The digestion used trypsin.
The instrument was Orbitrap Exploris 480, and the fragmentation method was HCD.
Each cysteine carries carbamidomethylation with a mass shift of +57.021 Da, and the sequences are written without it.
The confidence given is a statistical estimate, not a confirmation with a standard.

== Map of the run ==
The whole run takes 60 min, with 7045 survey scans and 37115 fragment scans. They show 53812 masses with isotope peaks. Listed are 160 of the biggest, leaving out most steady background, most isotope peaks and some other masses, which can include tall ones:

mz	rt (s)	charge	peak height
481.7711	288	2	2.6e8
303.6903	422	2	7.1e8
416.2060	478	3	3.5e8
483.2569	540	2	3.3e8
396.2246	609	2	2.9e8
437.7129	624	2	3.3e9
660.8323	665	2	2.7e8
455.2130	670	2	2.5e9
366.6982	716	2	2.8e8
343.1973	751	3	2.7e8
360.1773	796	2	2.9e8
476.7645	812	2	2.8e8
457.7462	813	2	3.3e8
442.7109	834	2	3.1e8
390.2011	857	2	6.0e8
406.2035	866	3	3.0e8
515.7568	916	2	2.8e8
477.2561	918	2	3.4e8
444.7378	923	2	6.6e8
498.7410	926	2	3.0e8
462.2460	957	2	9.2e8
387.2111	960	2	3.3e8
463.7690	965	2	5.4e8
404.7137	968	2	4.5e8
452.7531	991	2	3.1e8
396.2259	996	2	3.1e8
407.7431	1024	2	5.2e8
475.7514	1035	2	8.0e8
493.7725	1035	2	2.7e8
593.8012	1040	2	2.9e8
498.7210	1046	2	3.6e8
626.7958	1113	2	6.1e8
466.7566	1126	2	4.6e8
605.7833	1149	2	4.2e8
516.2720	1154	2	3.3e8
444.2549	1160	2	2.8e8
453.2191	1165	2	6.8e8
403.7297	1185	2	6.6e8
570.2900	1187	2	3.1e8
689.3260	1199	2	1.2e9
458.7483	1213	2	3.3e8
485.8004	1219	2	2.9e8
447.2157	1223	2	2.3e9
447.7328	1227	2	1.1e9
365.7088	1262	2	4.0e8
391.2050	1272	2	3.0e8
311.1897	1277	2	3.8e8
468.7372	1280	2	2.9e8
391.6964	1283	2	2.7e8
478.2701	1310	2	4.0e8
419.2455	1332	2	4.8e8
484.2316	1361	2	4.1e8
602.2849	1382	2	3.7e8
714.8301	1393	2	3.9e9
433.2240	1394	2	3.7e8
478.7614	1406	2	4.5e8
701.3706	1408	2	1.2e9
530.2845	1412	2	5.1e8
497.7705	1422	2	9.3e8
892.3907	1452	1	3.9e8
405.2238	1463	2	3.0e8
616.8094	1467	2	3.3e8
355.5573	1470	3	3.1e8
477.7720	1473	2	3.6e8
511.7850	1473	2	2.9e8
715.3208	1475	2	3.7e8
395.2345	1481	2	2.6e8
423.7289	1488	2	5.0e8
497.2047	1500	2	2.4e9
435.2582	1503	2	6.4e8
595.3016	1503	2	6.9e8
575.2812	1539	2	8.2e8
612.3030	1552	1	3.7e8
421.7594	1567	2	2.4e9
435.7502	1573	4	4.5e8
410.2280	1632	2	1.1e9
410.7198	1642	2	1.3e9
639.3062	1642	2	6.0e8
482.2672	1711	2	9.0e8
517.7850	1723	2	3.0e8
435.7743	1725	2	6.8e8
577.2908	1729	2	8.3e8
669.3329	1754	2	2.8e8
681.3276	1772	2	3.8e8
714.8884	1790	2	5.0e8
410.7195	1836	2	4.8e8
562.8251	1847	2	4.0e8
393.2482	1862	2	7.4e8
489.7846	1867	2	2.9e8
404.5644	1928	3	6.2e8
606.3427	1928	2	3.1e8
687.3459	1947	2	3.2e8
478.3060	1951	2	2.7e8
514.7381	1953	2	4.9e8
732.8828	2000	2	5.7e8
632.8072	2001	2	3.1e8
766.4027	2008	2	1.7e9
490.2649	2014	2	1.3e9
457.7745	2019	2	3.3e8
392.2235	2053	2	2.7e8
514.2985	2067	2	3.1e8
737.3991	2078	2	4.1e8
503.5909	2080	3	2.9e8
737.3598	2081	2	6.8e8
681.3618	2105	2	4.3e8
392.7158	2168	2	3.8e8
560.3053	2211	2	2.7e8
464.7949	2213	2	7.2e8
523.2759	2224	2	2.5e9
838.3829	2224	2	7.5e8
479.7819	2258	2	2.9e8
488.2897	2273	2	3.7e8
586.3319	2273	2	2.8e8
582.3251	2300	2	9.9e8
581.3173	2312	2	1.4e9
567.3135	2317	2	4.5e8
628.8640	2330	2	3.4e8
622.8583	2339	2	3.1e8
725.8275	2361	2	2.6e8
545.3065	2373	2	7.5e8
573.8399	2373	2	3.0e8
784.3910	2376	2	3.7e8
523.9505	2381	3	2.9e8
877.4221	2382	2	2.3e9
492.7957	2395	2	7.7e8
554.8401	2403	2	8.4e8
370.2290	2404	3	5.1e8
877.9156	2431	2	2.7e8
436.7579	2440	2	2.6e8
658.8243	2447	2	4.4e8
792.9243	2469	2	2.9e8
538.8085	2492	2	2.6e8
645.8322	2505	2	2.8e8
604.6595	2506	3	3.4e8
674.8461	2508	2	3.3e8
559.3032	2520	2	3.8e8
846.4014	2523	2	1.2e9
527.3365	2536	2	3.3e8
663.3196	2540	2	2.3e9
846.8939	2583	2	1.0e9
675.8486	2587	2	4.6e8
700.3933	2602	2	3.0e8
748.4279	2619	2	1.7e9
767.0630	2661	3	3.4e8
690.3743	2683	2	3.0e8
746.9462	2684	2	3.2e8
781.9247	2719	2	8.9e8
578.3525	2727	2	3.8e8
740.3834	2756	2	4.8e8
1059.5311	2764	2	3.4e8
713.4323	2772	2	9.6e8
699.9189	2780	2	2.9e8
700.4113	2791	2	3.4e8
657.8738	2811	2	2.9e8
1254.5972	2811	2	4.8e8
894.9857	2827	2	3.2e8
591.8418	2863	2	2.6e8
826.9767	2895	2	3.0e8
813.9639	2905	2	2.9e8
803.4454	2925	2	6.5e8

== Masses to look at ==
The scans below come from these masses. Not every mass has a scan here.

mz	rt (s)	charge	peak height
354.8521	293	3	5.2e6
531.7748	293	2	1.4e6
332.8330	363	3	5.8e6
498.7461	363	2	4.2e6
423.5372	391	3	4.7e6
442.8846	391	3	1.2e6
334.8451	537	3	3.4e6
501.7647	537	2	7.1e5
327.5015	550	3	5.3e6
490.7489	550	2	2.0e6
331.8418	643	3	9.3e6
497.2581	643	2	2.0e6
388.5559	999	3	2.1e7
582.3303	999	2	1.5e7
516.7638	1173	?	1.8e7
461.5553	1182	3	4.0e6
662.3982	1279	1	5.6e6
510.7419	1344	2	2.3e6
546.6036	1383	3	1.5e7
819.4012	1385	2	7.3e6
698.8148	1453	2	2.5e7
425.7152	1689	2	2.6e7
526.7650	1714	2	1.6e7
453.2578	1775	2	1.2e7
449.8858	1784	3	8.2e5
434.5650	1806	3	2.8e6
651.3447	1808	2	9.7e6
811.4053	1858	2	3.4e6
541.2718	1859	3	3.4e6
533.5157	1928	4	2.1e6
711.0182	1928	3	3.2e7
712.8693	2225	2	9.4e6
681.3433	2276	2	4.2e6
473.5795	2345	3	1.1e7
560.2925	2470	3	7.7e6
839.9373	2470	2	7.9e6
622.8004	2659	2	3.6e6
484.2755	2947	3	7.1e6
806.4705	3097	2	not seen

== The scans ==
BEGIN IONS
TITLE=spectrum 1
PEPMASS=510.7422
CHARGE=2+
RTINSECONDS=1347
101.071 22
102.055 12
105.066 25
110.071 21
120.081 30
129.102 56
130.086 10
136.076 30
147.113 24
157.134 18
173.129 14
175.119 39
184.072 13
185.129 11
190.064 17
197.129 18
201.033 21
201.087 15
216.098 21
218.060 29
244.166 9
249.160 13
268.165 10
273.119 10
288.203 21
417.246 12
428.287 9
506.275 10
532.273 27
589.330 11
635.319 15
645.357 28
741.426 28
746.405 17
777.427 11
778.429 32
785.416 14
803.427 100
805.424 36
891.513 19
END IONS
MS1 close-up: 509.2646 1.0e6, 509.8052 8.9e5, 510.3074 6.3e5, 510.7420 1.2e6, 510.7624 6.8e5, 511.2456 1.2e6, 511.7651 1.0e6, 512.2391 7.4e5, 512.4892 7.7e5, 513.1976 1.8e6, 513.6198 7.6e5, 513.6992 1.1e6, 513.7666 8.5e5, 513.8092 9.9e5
Annotated peaks:
y(1)	175.119
y(2)	288.203
y(3)	417.246
y(4)	532.273
y(5)	645.357
y(6)	746.405
y(7)	803.427
b(2)	218.060
y(7)-H2O	785.416
a(2)	190.064
E immonium	102.055
ID: GCGTIDELR
Match confidence: secure
Competing matches: n/a

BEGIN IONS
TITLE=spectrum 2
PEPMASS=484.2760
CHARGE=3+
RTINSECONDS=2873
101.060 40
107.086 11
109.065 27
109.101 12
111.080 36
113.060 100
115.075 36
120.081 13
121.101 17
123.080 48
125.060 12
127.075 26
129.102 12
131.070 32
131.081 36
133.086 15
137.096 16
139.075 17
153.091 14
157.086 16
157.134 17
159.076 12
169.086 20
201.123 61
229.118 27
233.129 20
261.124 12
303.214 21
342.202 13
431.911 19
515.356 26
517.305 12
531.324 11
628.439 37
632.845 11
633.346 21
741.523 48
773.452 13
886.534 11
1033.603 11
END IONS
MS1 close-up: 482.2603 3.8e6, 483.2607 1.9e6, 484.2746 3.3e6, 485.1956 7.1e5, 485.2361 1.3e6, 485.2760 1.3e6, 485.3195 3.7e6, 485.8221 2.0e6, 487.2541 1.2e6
Annotated peaks: no assignments
ID: unassigned

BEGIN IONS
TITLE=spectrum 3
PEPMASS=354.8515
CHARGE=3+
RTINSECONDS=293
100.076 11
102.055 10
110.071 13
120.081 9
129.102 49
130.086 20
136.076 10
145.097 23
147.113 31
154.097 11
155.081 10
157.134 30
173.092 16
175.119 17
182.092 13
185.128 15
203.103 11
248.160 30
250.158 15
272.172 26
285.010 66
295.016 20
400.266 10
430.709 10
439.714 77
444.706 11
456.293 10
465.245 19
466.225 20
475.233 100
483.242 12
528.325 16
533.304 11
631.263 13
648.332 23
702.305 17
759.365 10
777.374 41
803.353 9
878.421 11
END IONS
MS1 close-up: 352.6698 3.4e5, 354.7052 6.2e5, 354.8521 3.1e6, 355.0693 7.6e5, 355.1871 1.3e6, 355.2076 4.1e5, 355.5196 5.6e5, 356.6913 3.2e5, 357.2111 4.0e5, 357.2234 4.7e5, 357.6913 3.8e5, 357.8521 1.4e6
Annotated peaks:
y(1)	147.113
y(2)	248.160
y(4)	533.304
y(5)	648.332
y(6)	777.374
y(7)	878.421
y(7)++	439.714
y(8)++	475.233
b(2)	185.128
y(1)-H2O	129.102
y(1)-NH3	130.086
y(6)-H2O	759.365
y(7)-H2O++	430.709
y(8)-H2O++	466.225
a(2)	157.134
AT-CO internal	145.097
AT-H2O internal	155.081
AT internal	173.092
E immonium	102.055
ID: IATEDRETK
Match confidence: secure
Competing matches: n/a

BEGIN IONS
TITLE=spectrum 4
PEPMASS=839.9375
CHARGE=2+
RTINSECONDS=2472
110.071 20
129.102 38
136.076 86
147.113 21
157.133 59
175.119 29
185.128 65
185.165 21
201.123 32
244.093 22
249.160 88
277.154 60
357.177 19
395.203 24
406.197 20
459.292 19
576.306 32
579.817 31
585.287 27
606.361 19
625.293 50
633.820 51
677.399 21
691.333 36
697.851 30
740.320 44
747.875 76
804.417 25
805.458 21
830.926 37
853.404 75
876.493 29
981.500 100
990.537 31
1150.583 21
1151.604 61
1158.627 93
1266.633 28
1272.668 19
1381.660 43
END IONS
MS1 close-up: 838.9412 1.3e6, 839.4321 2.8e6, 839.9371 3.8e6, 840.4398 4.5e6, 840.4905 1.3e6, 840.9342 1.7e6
Annotated peaks:
y(1)	175.119
y(3)	395.203
y(5)	625.293
y(6)	740.320
y(7)	853.404
y(8)	981.500
y(10)	1151.604
y(10)++	576.306
y(11)	1266.633
y(11)++	633.820
y(12)	1381.660
y(12)++	691.333
y(13)++	747.875
y(14)++	804.417
b(2)	185.128
b(6)	585.287
a(2)	157.133
parent-H2O++	830.926
Y immonium	136.076
ID: ALLDDGIKLDTEGYR
Match confidence: secure
Competing matches: n/a

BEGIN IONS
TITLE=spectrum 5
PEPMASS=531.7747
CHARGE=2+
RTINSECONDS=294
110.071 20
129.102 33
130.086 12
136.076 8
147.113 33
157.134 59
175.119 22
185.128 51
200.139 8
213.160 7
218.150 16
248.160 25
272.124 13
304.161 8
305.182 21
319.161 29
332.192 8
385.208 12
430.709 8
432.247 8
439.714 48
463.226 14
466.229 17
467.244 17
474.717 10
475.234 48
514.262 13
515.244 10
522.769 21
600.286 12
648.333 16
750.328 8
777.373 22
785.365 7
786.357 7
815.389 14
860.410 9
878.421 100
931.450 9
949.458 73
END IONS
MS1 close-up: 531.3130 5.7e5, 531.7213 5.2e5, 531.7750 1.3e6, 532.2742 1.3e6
The same neutral mass as scan 3, at another charge and at about the same time. Recurring here: that scan's b(2), y(1), y(2), y(5), y(6), y(7), y(7)++ and y(8)++.
Annotated peaks:
y(1)	147.113
y(2)	248.160
y(5)	648.333
y(6)	777.373
y(7)	878.421
y(7)++	439.714
y(8)	949.458
y(8)++	475.234
b(2)	185.128
b(7)	815.389
y(1)-H2O	129.102
y(1)-NH3	130.086
y(7)-H2O	860.410
y(7)-H2O++	430.709
y(8)-H2O	931.450
y(8)-H2O++	466.229
a(2)	157.134
parent-H2O++	522.769
ID: IATEDRETK
Match confidence: secure
Competing matches: n/a

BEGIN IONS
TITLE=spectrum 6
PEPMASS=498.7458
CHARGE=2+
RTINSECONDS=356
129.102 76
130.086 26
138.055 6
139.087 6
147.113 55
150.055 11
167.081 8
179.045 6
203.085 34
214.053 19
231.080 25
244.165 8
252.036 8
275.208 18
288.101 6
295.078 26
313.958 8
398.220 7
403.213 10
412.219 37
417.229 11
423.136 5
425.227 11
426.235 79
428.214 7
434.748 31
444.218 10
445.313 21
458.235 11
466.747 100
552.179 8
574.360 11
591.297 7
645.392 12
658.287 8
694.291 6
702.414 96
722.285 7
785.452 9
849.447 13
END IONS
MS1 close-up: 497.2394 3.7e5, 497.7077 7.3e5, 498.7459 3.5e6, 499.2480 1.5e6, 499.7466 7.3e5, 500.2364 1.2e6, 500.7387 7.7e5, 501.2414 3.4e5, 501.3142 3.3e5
Annotated peaks:
y(1)	147.113
y(2)	275.208
y(4)	445.313
y(5)	574.360
y(6)	645.392
y(7)	702.414
y(8)	849.447
y(8)++	425.227
b(2)	295.078
b(4)	423.136
b(5)	552.179
b(7)	722.285
y(1)-H2O	129.102
y(1)-NH3	130.086
y(8)-CH4SO	785.452
b(2)-CH4SO	231.080
b(3)-CH4SO	288.101
b(7)-CH4SO	658.287
a(7)	694.291
parent-CH4SO++	466.747
ID: M(ox)M(ox)GAEGLKK
Match confidence: secure
Competing matches: n/a

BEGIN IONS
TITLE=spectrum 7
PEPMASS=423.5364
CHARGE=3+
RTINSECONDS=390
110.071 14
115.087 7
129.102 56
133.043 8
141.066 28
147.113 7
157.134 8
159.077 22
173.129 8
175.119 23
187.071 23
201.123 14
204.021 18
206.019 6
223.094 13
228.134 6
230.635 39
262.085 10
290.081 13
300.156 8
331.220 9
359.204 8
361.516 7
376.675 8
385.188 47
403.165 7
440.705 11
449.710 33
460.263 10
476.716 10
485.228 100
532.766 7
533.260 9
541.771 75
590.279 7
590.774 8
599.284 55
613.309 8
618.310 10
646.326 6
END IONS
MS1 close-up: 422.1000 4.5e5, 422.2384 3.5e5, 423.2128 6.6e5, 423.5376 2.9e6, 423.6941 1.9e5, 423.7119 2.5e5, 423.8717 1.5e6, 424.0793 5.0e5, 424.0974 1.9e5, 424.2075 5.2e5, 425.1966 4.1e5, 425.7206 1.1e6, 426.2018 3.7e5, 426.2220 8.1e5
Annotated peaks:
y(1)	175.119
y(2)	331.220
y(3)	460.263
y(3)++	230.635
y(6)++	385.188
y(7)++	449.710
y(8)++	485.228
y(9)++	541.771
y(9)+++	361.516
y(10)++	599.284
b(2)	187.071
b(3)	300.156
y(6)-NH3++	376.675
y(7)-H2O++	440.705
y(8)-NH3++	476.716
y(9)-H2O++	532.766
y(9)-NH3++	533.260
y(10)-H2O++	590.279
y(10)-NH3++	590.774
a(2)	159.077
H immonium	110.071
ID: ADLAEHGDERR
Match confidence: secure
Competing matches: n/a

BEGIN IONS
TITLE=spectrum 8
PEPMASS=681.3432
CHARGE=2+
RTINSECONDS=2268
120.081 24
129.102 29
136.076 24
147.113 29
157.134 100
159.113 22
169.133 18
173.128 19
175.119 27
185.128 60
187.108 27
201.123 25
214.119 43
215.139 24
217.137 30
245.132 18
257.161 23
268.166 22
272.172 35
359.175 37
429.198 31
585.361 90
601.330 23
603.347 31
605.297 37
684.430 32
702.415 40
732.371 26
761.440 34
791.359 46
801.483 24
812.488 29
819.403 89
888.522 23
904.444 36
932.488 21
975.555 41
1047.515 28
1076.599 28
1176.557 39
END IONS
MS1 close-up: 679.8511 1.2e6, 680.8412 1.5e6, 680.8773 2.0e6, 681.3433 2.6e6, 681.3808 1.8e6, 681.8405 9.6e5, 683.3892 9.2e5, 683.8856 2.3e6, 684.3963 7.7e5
Annotated peaks:
y(1)	147.113
y(5)	605.297
y(7)	791.359
y(8)	904.444
b(2)	245.132
b(3)	359.175
y(1)-H2O	129.102
a(2)	217.137
ID: IMNVLGEPVDM(ox)K
Match confidence: secure
Competing matches: n/a
Probable co-eluting peptide: AIEDISMTVEPR (2+, m/z 680.84): y(1) 175.119, b(2) 185.128, y(2) 272.172, b(4) 429.198, y(5) 601.330, y(6) 732.371, y(7) 819.403, y(8) 932.488, y(9) 1047.515, y(10) 1176.557

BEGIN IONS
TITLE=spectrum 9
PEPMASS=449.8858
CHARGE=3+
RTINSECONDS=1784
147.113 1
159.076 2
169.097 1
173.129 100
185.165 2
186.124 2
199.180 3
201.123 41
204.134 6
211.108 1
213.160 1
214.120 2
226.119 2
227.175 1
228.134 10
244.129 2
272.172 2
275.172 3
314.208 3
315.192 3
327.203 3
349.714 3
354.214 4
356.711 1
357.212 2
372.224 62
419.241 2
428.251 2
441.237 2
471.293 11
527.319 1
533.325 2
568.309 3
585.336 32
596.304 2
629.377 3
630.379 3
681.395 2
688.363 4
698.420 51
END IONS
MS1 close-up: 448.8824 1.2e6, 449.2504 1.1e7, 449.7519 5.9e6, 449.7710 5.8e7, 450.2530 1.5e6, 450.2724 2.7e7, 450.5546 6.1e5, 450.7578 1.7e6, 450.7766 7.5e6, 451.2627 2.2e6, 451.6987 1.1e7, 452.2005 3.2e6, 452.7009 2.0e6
Annotated peaks: no assignments
ID: no reliable match
Several fragments fit a peptide of similar m/z: SLLNVPAGK (2+, m/z 449.77): y(1) 147.113, b(2) 201.123, y(2) 204.134, y(3) 275.172, b(3) 314.208, y(4) 372.224, b(4) 428.251, y(5) 471.293, b(5) 527.319, y(6) 585.336, y(7) 698.420

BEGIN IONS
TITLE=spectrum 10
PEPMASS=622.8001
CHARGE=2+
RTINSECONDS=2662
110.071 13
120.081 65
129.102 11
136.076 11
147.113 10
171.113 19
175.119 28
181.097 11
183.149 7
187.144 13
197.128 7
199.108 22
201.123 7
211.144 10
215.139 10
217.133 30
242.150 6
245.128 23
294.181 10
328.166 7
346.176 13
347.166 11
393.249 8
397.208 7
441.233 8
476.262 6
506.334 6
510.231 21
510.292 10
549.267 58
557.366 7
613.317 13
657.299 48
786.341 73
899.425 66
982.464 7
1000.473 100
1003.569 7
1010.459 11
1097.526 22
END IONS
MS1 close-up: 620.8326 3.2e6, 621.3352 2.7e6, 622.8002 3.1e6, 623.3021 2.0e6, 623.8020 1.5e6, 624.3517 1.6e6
Annotated peaks:
y(1)	175.119
y(3)	347.166
y(4)	510.231
y(5)	657.299
y(6)	786.341
y(7)	899.425
y(8)	1000.473
y(9)	1097.526
y(9)++	549.267
b(2)	245.128
b(3)	346.176
y(8)-H2O	982.464
b(3)-H2O	328.166
a(2)	217.133
PT-CO internal	171.113
PT-H2O internal	181.097
TL-CO internal	187.144
TL-H2O internal	197.128
PT internal	199.108
TL internal	215.139
PTLE internal	441.233
F immonium	120.081
Y immonium	136.076
ID: FPTLEFYGDR
Match confidence: secure
Competing matches: n/a

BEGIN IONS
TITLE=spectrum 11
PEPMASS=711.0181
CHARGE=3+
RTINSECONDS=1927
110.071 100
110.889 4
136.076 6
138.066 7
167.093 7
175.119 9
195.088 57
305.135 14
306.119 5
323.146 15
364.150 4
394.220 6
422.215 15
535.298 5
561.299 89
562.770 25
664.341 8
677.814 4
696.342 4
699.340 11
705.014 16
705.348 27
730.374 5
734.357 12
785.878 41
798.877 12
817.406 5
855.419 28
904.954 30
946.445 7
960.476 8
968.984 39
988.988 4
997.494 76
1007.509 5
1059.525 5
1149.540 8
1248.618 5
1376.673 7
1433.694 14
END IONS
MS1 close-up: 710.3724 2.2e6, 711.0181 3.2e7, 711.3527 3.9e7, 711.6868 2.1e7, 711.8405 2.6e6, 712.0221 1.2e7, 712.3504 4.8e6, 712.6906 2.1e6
Annotated peaks:
y(1)	175.119
y(5)	561.299
y(9)++	562.770
y(11)++	677.814
y(12)++	734.357
y(13)++	798.877
y(14)++	855.419
y(15)++	904.954
y(16)++	968.984
y(17)++	997.494
b(2)	195.088
b(3)	323.146
b(4)	422.215
b(5)	535.298
b(6)	664.341
b(9)	1007.509
b(13)++	785.878
y(16)-NH3++	960.476
y(17)-NH3++	988.988
b(3)-H2O	305.135
b(3)-NH3	306.119
a(2)	167.093
a(4)	394.220
parent-H2O+++	705.014
parent-NH3+++	705.348
H immonium	110.071
Y immonium	136.076
ID: HGQVLELTEYREDPTSTR
Match confidence: secure
Competing matches: n/a

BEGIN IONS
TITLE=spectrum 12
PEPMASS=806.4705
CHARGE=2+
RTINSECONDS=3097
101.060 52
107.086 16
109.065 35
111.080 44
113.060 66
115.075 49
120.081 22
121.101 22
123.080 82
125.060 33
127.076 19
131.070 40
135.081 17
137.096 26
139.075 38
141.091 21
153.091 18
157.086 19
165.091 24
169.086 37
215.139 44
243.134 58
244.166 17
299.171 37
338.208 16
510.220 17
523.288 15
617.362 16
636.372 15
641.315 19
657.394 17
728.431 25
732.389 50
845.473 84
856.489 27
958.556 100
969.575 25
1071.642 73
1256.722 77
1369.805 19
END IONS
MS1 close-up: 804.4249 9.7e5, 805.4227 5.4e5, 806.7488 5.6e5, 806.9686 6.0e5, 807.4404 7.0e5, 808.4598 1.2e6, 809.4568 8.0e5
Annotated peaks:
y(5)	617.362
y(6)	732.389
y(7)	845.473
y(8)	958.556
y(9)	1071.642
y(11)	1256.722
y(12)	1369.805
b(2)	243.134
b(3)-H2O	338.208
b(5)-H2O	523.288
b(6)-H2O	636.372
a(2)	215.139
LGQ internal	299.171
ID: ELLGQLLLDEIVTR
Match confidence: secure
Competing matches: n/a

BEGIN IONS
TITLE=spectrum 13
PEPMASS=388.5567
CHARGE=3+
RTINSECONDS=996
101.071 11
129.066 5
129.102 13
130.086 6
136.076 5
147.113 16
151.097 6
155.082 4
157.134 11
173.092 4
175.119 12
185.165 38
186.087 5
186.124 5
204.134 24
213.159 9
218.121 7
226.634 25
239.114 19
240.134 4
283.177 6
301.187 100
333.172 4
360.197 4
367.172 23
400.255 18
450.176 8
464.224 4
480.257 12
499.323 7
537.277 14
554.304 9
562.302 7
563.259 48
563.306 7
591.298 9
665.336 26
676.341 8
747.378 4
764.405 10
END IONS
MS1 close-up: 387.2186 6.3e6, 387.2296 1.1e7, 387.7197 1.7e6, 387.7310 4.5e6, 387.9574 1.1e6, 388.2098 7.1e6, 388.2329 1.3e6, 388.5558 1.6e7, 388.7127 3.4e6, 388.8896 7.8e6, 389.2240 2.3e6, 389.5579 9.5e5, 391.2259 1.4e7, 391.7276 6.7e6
Annotated peaks:
y(1)	147.113
y(2)	204.134
y(3)	301.187
y(3)++	151.097
y(4)	400.255
y(5)	499.323
b(2)	239.114
b(3)	367.172
b(4)	480.257
b(5)	537.277
b(6)	665.336
b(6)++	333.172
b(7)	764.405
y(1)-H2O	129.102
y(1)-NH3	130.086
y(2)-H2O	186.124
y(3)-H2O	283.177
b(7)-NH3	747.378
PG internal	155.082
GQ internal	186.087
Q immonium	101.071
ID: THQIGQVVPGK
Match confidence: secure
Competing matches: n/a

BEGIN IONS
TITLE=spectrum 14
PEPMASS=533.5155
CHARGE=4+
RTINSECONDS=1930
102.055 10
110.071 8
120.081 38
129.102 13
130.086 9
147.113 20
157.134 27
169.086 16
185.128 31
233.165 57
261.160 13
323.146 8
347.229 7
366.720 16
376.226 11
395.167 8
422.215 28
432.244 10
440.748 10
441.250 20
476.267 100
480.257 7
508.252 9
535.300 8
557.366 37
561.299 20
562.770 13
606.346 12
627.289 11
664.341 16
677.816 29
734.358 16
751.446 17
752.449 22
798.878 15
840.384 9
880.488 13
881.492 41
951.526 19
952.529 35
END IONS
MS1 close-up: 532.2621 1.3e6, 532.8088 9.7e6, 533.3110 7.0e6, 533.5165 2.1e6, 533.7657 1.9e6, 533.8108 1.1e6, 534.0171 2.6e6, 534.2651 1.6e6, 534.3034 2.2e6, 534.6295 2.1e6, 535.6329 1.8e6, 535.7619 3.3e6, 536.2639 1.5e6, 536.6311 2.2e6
The same neutral mass as scan 11, at another charge and at about the same time. Recurring here: that scan's b(4), b(5), b(6), y(5), y(9)++, y(11)++, y(12)++ and y(13)++.
Annotated peaks:
y(5)	561.299
y(9)++	562.770
y(10)++	627.289
y(11)++	677.816
y(12)++	734.358
y(13)++	798.878
b(3)	323.146
b(4)	422.215
b(5)	535.300
b(6)	664.341
E immonium	102.055
H immonium	110.071
ID: HGQVLELTEYREDPTSTR
Match confidence: probable
Competing matches: n/a

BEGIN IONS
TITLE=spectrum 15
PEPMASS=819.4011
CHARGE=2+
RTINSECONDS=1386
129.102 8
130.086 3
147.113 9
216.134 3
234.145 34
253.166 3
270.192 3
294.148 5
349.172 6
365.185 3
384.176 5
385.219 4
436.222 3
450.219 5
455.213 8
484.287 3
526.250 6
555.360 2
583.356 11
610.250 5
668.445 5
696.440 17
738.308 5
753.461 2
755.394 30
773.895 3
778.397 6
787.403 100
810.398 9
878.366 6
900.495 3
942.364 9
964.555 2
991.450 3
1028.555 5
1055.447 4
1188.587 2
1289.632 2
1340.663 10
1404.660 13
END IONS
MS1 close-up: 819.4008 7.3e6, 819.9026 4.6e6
Annotated peaks:
y(1)	147.113
y(2)	234.145
y(3)	349.172
y(4)	450.219
y(5)	610.250
y(7)	738.308
y(9)	942.364
y(10)	1055.447
b(2)	270.192
b(3)	385.219
b(4)	484.287
b(5)	583.356
b(6)	696.440
b(7)	753.461
b(8)	900.495
b(10)	1028.555
b(11)	1188.587
b(12)	1289.632
b(13)	1404.660
y(1)-H2O	129.102
y(1)-NH3	130.086
y(2)-H2O	216.134
y(9)-CH4SO	878.366
y(10)-CH4SO	991.450
b(2)-NH3	253.166
b(10)-CH4SO	964.555
b(13)-CH4SO	1340.663
a(5)	555.360
a(6)	668.445
parent-CH4SO++	787.403
parent-H2O++	810.398
ID: LRDVVIGM(ox)GACTDSK
Match confidence: secure
Competing matches: n/a

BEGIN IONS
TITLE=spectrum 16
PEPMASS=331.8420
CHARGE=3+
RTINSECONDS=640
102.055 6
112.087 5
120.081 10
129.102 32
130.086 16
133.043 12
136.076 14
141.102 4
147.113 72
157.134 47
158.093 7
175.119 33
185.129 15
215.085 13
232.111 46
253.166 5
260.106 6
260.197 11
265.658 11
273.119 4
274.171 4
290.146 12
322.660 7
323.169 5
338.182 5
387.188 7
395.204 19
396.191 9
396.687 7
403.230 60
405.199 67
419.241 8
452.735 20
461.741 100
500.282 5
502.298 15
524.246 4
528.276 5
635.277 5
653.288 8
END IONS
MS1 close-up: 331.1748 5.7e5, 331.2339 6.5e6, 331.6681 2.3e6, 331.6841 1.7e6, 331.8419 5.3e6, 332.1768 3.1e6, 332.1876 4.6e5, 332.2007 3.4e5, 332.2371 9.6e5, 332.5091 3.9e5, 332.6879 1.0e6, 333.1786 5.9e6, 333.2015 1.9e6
Annotated peaks:
y(1)	175.119
y(2)	338.182
y(3)	395.204
y(4)	524.246
y(5)	653.288
y(6)++	405.199
y(7)++	461.741
b(2)	185.129
y(1)-NH3	158.093
y(5)-H2O	635.277
y(6)-H2O++	396.191
y(6)-NH3++	396.687
y(7)-H2O++	452.735
a(2)	157.134
LREE internal	528.276
E immonium	102.055
R-NH3 immonium	112.087
Y immonium	136.076
ID: ALREEGYR
Match confidence: secure
Competing matches: n/a

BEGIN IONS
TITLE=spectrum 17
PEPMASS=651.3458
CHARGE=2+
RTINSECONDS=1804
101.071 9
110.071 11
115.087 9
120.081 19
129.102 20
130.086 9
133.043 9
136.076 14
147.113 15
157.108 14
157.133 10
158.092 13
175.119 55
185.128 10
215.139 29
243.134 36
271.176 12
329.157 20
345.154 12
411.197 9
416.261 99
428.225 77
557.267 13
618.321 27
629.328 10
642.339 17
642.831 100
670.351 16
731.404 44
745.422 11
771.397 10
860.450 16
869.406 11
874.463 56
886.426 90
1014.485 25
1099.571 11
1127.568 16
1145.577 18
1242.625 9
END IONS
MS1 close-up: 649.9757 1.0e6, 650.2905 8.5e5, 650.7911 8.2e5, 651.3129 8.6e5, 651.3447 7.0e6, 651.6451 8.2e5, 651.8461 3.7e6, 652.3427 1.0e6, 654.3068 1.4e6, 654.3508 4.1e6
Annotated peaks:
y(1)	175.119
y(3)	416.261
y(6)	745.422
y(7)	874.463
y(10)	1145.577
b(4)	428.225
b(5)	557.267
b(6)	670.351
b(7)	771.397
b(8)	886.426
b(9)	1014.485
b(10)	1127.568
y(1)-H2O	157.108
y(1)-NH3	158.092
y(2)-NH3	271.176
b(4)-NH3	411.197
b(8)-NH3	869.406
a(10)	1099.571
parent-H2O++	642.339
parent-NH3++	642.831
IT internal	215.139
EI internal	243.134
Q immonium	101.071
ID: RGVDEITDQLR
Match confidence: secure
Competing matches: n/a

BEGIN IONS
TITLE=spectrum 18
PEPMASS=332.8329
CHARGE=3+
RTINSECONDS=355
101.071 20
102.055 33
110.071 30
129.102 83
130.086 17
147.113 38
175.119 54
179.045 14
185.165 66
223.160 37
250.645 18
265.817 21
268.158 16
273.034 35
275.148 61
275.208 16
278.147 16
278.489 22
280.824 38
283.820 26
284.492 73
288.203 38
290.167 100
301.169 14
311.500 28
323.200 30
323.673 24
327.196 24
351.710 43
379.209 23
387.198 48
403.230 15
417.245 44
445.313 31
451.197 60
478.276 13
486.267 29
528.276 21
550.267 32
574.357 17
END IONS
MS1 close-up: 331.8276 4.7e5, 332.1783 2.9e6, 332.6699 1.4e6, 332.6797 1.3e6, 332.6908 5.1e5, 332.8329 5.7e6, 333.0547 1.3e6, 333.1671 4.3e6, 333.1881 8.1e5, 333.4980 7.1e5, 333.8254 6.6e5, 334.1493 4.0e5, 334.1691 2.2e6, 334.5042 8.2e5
Same neutral mass as scan 6, in a different charge state and at about the same time. The peaks in common include that scan's y(1), y(2), y(4) and y(5).
Annotated peaks:
y(1)	147.113
y(2)	275.208
y(4)	445.313
y(4)++	223.160
y(5)	574.357
y(6)++	323.200
y(7)++	351.710
y(8)+++	283.820
y(1)-H2O	129.102
y(1)-NH3	130.086
parent-CH4SO+++	311.500
E immonium	102.055
ID: M(ox)M(ox)GAEGLKK
Match confidence: secure
Competing matches: n/a

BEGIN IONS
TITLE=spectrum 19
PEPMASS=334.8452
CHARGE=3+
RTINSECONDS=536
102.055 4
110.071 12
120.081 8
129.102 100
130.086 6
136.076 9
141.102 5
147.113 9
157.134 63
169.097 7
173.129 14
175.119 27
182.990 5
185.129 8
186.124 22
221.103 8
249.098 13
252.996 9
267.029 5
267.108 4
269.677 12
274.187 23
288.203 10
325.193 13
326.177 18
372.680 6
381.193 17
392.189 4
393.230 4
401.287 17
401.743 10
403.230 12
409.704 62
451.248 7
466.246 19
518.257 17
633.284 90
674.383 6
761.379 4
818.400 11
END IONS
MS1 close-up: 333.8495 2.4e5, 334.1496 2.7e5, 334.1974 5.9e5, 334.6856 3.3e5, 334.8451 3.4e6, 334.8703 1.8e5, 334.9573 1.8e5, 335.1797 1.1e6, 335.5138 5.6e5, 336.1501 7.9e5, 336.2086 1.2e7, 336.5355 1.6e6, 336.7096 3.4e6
Annotated peaks:
y(1)	175.119
y(2)	274.187
y(3)	403.230
y(4)	518.257
y(5)	633.284
y(6)	761.379
y(6)++	381.193
y(7)	818.400
y(7)++	409.704
y(8)++	466.246
b(2)	185.129
y(6)-NH3++	372.680
a(2)	157.134
GK internal	186.124
E immonium	102.055
ID: ALGKDDEVR
Match confidence: secure
Competing matches: n/a

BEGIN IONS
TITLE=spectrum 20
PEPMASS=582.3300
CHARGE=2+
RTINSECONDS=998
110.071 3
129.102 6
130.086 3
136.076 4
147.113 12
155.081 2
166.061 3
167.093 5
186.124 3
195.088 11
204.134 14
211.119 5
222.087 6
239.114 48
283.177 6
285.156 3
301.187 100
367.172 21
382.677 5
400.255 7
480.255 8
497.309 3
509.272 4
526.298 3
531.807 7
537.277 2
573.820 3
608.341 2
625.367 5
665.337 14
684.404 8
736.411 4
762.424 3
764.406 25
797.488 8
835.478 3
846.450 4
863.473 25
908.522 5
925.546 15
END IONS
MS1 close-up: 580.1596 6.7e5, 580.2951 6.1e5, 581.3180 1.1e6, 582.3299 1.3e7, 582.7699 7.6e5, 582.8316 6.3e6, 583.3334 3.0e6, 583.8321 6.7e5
Same neutral mass as scan 13, at another charge and at about the same time. The peaks in common include that scan's b(4), b(5), b(6), b(7), y(1), y(2), y(3) and y(4).
Annotated peaks:
y(1)	147.113
y(2)	204.134
y(3)	301.187
y(4)	400.255
y(7)	684.404
y(8)	797.488
y(9)	925.546
y(10)++	531.807
b(2)	239.114
b(3)	367.172
b(4)	480.255
b(5)	537.277
b(6)	665.337
b(7)	764.406
b(8)	863.473
b(10)++	509.272
y(1)-H2O	129.102
y(1)-NH3	130.086
y(2)-H2O	186.124
y(3)-H2O	283.177
y(9)-NH3	908.522
b(8)-NH3	846.450
a(2)	211.119
a(7)	736.411
a(8)	835.478
parent-NH3++	573.820
PG internal	155.081
GQV internal	285.156
H immonium	110.071
ID: THQIGQVVPGK
Match confidence: secure
Competing matches: n/a

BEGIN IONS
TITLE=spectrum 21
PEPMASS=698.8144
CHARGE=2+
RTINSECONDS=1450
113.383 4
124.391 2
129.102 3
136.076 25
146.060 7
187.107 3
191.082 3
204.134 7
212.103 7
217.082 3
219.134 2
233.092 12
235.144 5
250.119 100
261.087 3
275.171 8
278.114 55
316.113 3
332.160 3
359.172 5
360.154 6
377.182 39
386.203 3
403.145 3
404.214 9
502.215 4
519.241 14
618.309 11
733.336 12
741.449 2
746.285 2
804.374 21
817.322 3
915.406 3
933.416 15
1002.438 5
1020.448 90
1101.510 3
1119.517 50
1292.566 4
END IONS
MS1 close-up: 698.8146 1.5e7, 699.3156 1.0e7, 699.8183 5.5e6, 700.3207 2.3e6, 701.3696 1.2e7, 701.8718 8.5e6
Annotated peaks:
y(2)	204.134
y(3)	275.171
y(4)	404.214
y(5)	519.241
y(6)	618.309
y(7)	733.336
y(8)	804.374
y(9)	933.416
y(10)	1020.448
y(11)	1119.517
b(2)	278.114
b(3)	377.182
y(1)-H2O	129.102
y(2)-NH3	187.107
y(4)-H2O	386.203
y(5)-NH3	502.215
y(9)-H2O	915.406
y(10)-H2O	1002.438
y(11)-H2O	1101.510
b(2)-NH3	261.087
b(3)-H2O	359.172
b(3)-NH3	360.154
a(2)	250.119
SE internal	217.082
EAD internal	316.113
SEAD internal	403.145
Y immonium	136.076
ID: NYVSEADVDEAGK
Match confidence: secure
Competing matches: n/a

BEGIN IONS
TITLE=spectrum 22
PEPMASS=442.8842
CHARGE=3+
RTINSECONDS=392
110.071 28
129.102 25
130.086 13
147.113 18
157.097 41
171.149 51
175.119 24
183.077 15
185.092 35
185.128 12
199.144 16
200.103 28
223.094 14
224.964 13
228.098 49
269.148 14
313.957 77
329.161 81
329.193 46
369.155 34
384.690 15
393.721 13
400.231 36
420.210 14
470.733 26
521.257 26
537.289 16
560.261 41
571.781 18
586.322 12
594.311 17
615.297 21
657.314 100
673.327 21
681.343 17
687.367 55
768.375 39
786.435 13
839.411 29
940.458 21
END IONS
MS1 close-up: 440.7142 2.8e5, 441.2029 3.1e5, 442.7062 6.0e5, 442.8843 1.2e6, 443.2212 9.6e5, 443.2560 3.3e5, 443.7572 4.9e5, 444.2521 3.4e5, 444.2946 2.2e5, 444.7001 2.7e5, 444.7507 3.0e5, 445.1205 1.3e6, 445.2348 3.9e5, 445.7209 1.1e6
Annotated peaks:
y(1)	175.119
y(3)	329.193
y(4)	400.231
y(5)	537.289
y(5)++	269.148
y(6)	594.311
y(7)	681.343
y(8)	768.375
y(8)++	384.690
y(9)	839.411
y(9)++	420.210
y(10)	940.458
y(10)++	470.733
y(11)++	521.257
y(12)++	571.781
y(13)++	615.297
b(2)	185.092
a(2)	157.097
H immonium	110.071
ID: PSTTTASSGHAPGR
Match confidence: secure
Competing matches: n/a

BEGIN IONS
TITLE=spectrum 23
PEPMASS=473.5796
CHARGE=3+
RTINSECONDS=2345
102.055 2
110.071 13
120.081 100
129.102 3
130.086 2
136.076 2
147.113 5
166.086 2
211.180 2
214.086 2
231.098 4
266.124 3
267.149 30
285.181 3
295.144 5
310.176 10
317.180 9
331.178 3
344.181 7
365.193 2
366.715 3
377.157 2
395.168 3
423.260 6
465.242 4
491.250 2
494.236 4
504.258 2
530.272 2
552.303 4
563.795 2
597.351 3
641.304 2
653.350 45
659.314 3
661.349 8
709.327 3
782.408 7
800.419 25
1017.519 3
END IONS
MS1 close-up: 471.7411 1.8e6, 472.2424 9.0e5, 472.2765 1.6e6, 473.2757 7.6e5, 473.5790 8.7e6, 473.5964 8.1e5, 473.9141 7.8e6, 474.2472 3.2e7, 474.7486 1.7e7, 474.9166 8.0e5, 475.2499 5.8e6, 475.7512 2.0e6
Annotated peaks:
y(1)	166.086
y(5)	530.272
y(6)	659.314
b(5)	661.349
b(5)++	331.178
b(9)	1017.519
y(6)-H2O	641.304
b(4)-NH3++	266.124
b(5)-CH4SO	597.351
AGHV internal	365.193
EAGH internal	395.168
E immonium	102.055
H immonium	110.071
F immonium	120.081
ID: FM(ox)RPLVEAGHVF
Match confidence: favoured
Competing matches: n/a

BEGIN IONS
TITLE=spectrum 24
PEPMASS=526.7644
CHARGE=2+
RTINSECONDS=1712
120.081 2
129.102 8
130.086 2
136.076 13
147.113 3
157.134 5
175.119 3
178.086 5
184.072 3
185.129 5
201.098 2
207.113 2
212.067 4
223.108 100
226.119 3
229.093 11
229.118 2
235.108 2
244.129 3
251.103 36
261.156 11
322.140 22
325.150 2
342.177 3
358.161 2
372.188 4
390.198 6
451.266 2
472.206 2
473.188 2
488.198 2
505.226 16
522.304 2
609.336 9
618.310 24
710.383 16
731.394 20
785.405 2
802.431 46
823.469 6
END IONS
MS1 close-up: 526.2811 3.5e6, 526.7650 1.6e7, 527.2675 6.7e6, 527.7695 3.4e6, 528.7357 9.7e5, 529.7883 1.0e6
Annotated peaks:
y(1)	147.113
y(2)	261.156
y(3)	390.198
y(4)	505.226
y(5)	618.310
y(6)	731.394
y(7)	802.431
b(2)	251.103
b(3)	322.140
y(1)-H2O	129.102
y(1)-NH3	130.086
y(2)-NH3	244.129
y(3)-H2O	372.188
y(4)-NH3	488.198
y(7)-NH3	785.405
a(2)	223.108
AL-CO internal	157.134
AL internal	185.129
YA-CO internal	207.113
LD internal	229.118
YA internal	235.108
LDE internal	358.161
LDEN internal	472.206
Y immonium	136.076
ID: SYALLDENK
Match confidence: secure
Competing matches: n/a

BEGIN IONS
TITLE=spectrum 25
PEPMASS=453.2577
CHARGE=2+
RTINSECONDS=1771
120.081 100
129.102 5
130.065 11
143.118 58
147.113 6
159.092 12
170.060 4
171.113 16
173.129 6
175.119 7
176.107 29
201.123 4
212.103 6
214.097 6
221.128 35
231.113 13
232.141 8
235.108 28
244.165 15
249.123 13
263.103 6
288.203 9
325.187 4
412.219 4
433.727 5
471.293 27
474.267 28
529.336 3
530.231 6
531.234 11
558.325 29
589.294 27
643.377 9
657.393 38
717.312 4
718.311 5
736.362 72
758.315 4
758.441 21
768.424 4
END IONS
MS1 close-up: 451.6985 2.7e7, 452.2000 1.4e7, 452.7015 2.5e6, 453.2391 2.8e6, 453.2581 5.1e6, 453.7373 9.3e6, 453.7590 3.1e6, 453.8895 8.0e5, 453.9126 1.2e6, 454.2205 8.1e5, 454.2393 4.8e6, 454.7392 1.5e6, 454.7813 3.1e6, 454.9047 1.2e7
Annotated peaks:
y(1)	147.113
y(4)	471.293
y(5)	558.325
y(6)	657.393
y(7)	758.441
b(2)	249.123
y(1)-H2O	129.102
b(2)-H2O	231.113
a(2)	221.128
TV-CO internal	173.129
TV internal	201.123
PN internal	212.103
PNL internal	325.187
SPNL internal	412.219
F immonium	120.081
ID: FTVSPNLK
Match confidence: secure
Competing matches: n/a

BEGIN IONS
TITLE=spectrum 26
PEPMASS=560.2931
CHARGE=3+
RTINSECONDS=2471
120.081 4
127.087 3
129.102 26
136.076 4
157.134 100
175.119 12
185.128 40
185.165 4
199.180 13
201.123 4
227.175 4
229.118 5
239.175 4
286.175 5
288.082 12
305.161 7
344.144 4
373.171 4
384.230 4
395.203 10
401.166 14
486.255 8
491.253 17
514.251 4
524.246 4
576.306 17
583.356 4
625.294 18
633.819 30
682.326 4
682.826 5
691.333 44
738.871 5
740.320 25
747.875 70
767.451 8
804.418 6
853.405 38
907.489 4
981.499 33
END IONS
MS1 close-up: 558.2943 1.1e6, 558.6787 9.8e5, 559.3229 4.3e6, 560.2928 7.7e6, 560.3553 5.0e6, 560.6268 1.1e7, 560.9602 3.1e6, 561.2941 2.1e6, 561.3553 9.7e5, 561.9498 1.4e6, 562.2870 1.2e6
Same neutral mass as scan 4, in a different charge state and at about the same time. The peaks in common include that scan's y(6), y(7), y(8), y(10)++, y(11)++, y(12)++, y(13)++ and y(14)++.
Annotated peaks:
y(1)	175.119
y(3)	395.203
y(4)	524.246
y(5)	625.294
y(6)	740.320
y(7)	853.405
y(8)	981.499
y(8)++	491.253
y(10)++	576.306
y(11)++	633.819
y(12)++	691.333
y(13)++	747.875
y(14)++	804.418
b(2)	185.128
y(12)-H2O++	682.326
y(12)-NH3++	682.826
y(13)-H2O++	738.871
a(2)	157.134
LL-CO internal	199.180
LD-CO internal	201.123
LL internal	227.175
LD internal	229.118
DDG internal	288.082
LDD internal	344.144
LDDG internal	401.166
Y immonium	136.076
ID: ALLDDGIKLDTEGYR
Match confidence: secure
Competing matches: n/a

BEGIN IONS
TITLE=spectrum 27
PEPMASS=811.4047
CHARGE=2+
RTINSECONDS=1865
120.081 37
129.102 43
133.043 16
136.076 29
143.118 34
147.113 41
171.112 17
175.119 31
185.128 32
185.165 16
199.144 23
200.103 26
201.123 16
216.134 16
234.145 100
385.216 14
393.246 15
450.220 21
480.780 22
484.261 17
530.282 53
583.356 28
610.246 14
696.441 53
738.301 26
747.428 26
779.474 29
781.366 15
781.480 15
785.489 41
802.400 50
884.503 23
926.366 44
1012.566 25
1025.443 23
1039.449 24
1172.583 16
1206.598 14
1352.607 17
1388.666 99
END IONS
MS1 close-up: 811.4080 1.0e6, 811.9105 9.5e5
Compared with scan 15, the neutral mass is about 15.99 Da lighter. The peaks in common include scan 15's b(3), b(5), b(6), y(1), y(2), y(4), y(5) and y(7). Moved by the same mass: that scan's b(8) to 884.503, b(10) to 1012.566, b(11) to 1172.583, b(13) to 1388.666, y(9) to 926.366.
Annotated peaks:
y(1)	147.113
y(2)	234.145
y(4)	450.220
y(5)	610.246
y(7)	738.301
y(9)	926.366
y(10)	1039.449
y(13)	1352.607
b(3)	385.216
b(5)	583.356
b(6)	696.441
b(8)	884.503
b(10)	1012.566
b(11)	1172.583
b(13)	1388.666
y(1)-H2O	129.102
y(2)-H2O	216.134
parent-H2O++	802.400
IG-CO internal	143.118
IG internal	171.112
VV internal	199.144
C(cam) immonium	133.043
ID: LRDVVIGMGACTDSK
Match confidence: secure
Competing matches: n/a

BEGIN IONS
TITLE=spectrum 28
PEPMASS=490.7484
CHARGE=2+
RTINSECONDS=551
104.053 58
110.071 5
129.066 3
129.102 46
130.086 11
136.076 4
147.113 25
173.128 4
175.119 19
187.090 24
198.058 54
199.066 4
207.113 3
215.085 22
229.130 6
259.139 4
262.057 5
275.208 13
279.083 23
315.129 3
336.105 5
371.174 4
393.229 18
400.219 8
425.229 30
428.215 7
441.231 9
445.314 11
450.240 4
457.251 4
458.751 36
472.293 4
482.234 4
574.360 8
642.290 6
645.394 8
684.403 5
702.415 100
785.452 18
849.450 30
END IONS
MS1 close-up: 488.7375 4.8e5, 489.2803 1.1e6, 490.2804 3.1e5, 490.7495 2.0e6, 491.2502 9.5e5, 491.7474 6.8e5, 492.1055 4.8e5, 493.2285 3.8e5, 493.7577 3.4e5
Compared with scan 18, the neutral mass is about 15.99 Da lighter. Shared peaks include that scan's y(1), y(2), y(4) and y(5).
Annotated peaks:
y(1)	147.113
y(2)	275.208
y(4)	445.314
y(5)	574.360
y(6)	645.394
y(7)	702.415
y(8)	849.450
y(8)++	425.229
b(2)	279.083
b(3)	336.105
y(1)-H2O	129.102
y(1)-NH3	130.086
y(7)-H2O	684.403
y(8)-CH4SO	785.452
y(8)-CH4SO++	393.229
b(2)-CH4SO	215.085
b(7)-CH4SO	642.290
parent-CH4SO++	458.751
parent-NH3++	482.234
GA internal	129.066
GAEG internal	315.129
M immonium	104.053
ID: MM(ox)GAEGLKK
Match confidence: secure
Competing matches: n/a

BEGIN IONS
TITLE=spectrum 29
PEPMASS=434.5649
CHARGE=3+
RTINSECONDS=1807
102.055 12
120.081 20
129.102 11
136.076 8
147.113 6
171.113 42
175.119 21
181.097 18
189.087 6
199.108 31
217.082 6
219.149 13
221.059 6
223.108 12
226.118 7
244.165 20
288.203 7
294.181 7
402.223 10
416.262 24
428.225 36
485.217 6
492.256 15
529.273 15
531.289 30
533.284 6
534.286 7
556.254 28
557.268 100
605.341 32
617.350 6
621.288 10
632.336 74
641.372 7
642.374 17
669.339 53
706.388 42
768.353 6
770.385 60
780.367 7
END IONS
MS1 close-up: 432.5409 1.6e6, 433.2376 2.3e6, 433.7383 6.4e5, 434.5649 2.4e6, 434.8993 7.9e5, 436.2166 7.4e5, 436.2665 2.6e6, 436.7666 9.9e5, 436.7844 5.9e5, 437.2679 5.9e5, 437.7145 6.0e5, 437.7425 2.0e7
Same neutral mass as scan 17, in a different charge state and at about the same time. Recurring here: scan 17's b(4), b(5), y(1) and y(3).
Annotated peaks:
y(1)	175.119
y(2)	288.203
y(3)	416.262
y(4)	531.289
y(5)	632.336
b(4)	428.225
b(5)	557.268
a(5)	529.273
E immonium	102.055
ID: RGVDEITDQLR
Match confidence: secure
Competing matches: n/a

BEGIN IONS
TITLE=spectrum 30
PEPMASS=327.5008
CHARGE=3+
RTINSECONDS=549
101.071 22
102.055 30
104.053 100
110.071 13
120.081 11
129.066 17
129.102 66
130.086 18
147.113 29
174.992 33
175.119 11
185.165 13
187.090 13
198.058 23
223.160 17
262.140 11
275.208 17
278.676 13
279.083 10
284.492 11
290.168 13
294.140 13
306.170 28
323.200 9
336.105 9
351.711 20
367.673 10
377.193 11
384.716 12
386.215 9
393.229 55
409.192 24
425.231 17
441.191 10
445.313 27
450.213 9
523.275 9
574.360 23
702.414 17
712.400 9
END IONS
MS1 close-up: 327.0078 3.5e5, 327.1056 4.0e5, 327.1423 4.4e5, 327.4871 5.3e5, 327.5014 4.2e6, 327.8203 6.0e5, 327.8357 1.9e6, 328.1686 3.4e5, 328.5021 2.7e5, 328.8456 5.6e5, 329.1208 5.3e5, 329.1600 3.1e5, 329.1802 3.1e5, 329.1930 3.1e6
The same neutral mass as scan 28, in a different charge state and at about the same time. Shared peaks include scan 28's b(2), b(3), y(1), y(2), y(4), y(5), y(7) and y(8)++.
Annotated peaks:
y(1)	147.113
y(2)	275.208
y(4)	445.313
y(4)++	223.160
y(5)	574.360
y(6)++	323.200
y(7)	702.414
y(7)++	351.711
y(8)++	425.231
b(2)	279.083
b(3)	336.105
y(1)-H2O	129.102
y(1)-NH3	130.086
y(5)-H2O++	278.676
y(8)-CH4SO++	393.229
parent-CH4SO+++	306.170
GA-CO internal	101.071
GA internal	129.066
E immonium	102.055
M immonium	104.053
ID: MM(ox)GAEGLKK
Match confidence: favoured
Competing matches: M(ox)MGAEGLKK (outside chance)
Same sequence; the site is what is uncertain.

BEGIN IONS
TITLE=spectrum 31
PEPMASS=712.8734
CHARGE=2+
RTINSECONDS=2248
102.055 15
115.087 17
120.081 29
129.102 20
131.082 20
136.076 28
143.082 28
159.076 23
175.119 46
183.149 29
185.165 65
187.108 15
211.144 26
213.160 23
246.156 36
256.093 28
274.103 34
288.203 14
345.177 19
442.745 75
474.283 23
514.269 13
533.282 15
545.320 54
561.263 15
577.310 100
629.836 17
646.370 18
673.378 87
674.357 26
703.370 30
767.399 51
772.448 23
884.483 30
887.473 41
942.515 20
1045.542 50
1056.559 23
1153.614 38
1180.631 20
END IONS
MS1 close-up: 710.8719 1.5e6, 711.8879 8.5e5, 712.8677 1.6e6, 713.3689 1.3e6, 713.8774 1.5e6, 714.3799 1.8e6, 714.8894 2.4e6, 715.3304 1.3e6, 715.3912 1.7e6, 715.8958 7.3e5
Annotated peaks:
y(1)	175.119
y(2)	246.156
y(4)	533.282
y(5)	646.370
y(8)	942.515
y(10)	1056.559
y(11)	1153.614
y(11)++	577.310
b(2)	143.082
a(2)	115.087
E immonium	102.055
ID: AAEPGGPAQLTWAR
Match confidence: probable
Competing matches: n/a

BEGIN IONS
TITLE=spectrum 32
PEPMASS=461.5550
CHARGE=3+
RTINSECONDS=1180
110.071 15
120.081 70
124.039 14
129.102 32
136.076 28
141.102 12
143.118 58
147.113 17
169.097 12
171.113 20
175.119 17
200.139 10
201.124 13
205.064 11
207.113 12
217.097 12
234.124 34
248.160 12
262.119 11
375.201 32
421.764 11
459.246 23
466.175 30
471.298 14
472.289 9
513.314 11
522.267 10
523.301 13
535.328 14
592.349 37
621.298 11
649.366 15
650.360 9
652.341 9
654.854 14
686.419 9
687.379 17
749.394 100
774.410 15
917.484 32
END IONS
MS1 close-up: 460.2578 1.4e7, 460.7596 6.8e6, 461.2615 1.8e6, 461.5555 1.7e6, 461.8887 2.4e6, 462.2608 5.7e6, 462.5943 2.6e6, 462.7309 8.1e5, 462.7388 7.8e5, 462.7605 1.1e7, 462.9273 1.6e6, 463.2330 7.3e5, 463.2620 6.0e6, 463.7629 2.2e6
Annotated peaks:
y(1)	147.113
y(4)	523.301
y(5)	652.341
y(6)	749.394
y(6)++	375.201
y(8)	917.484
y(8)++	459.246
b(2)	262.119
b(4)	466.175
y(1)-H2O	129.102
a(2)	234.124
PA-CO internal	141.102
PA internal	169.097
GM(ox) internal	205.064
F immonium	120.081
Y immonium	136.076
ID: NFGM(ox)PAPEGYRK
Match confidence: secure
Competing matches: n/a

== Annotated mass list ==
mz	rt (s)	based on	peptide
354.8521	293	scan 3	IATEDRETK
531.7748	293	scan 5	IATEDRETK
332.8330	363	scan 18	M(ox)M(ox)GAEGLKK
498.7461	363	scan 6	M(ox)M(ox)GAEGLKK
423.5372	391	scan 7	ADLAEHGDERR
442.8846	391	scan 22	PSTTTASSGHAPGR
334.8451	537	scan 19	ALGKDDEVR
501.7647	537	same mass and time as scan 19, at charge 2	ALGKDDEVR
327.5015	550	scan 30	MM(ox)GAEGLKK (site uncertain)
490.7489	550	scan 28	MM(ox)GAEGLKK
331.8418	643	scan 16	ALREEGYR
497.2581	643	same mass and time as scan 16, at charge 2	ALREEGYR
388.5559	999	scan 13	THQIGQVVPGK
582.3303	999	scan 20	THQIGQVVPGK
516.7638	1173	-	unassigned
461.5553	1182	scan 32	NFGM(ox)PAPEGYRK
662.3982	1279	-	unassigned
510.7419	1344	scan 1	GCGTIDELR
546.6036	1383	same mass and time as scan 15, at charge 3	LRDVVIGM(ox)GACTDSK
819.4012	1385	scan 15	LRDVVIGM(ox)GACTDSK
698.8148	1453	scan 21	NYVSEADVDEAGK
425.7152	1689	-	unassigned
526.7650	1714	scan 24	SYALLDENK
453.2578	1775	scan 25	FTVSPNLK
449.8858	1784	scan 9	unassigned
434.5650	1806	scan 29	RGVDEITDQLR
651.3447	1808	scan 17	RGVDEITDQLR
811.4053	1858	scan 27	LRDVVIGMGACTDSK
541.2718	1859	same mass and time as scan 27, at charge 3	LRDVVIGMGACTDSK
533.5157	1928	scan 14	HGQVLELTEYREDPTSTR
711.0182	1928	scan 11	HGQVLELTEYREDPTSTR
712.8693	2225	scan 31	AAEPGGPAQLTWAR
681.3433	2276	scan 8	IMNVLGEPVDM(ox)K
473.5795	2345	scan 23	FM(ox)RPLVEAGHVF (uncertain)
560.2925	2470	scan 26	ALLDDGIKLDTEGYR
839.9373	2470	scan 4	ALLDDGIKLDTEGYR
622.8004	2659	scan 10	FPTLEFYGDR
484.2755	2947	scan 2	unassigned
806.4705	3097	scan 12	ELLGQLLLDEIVTR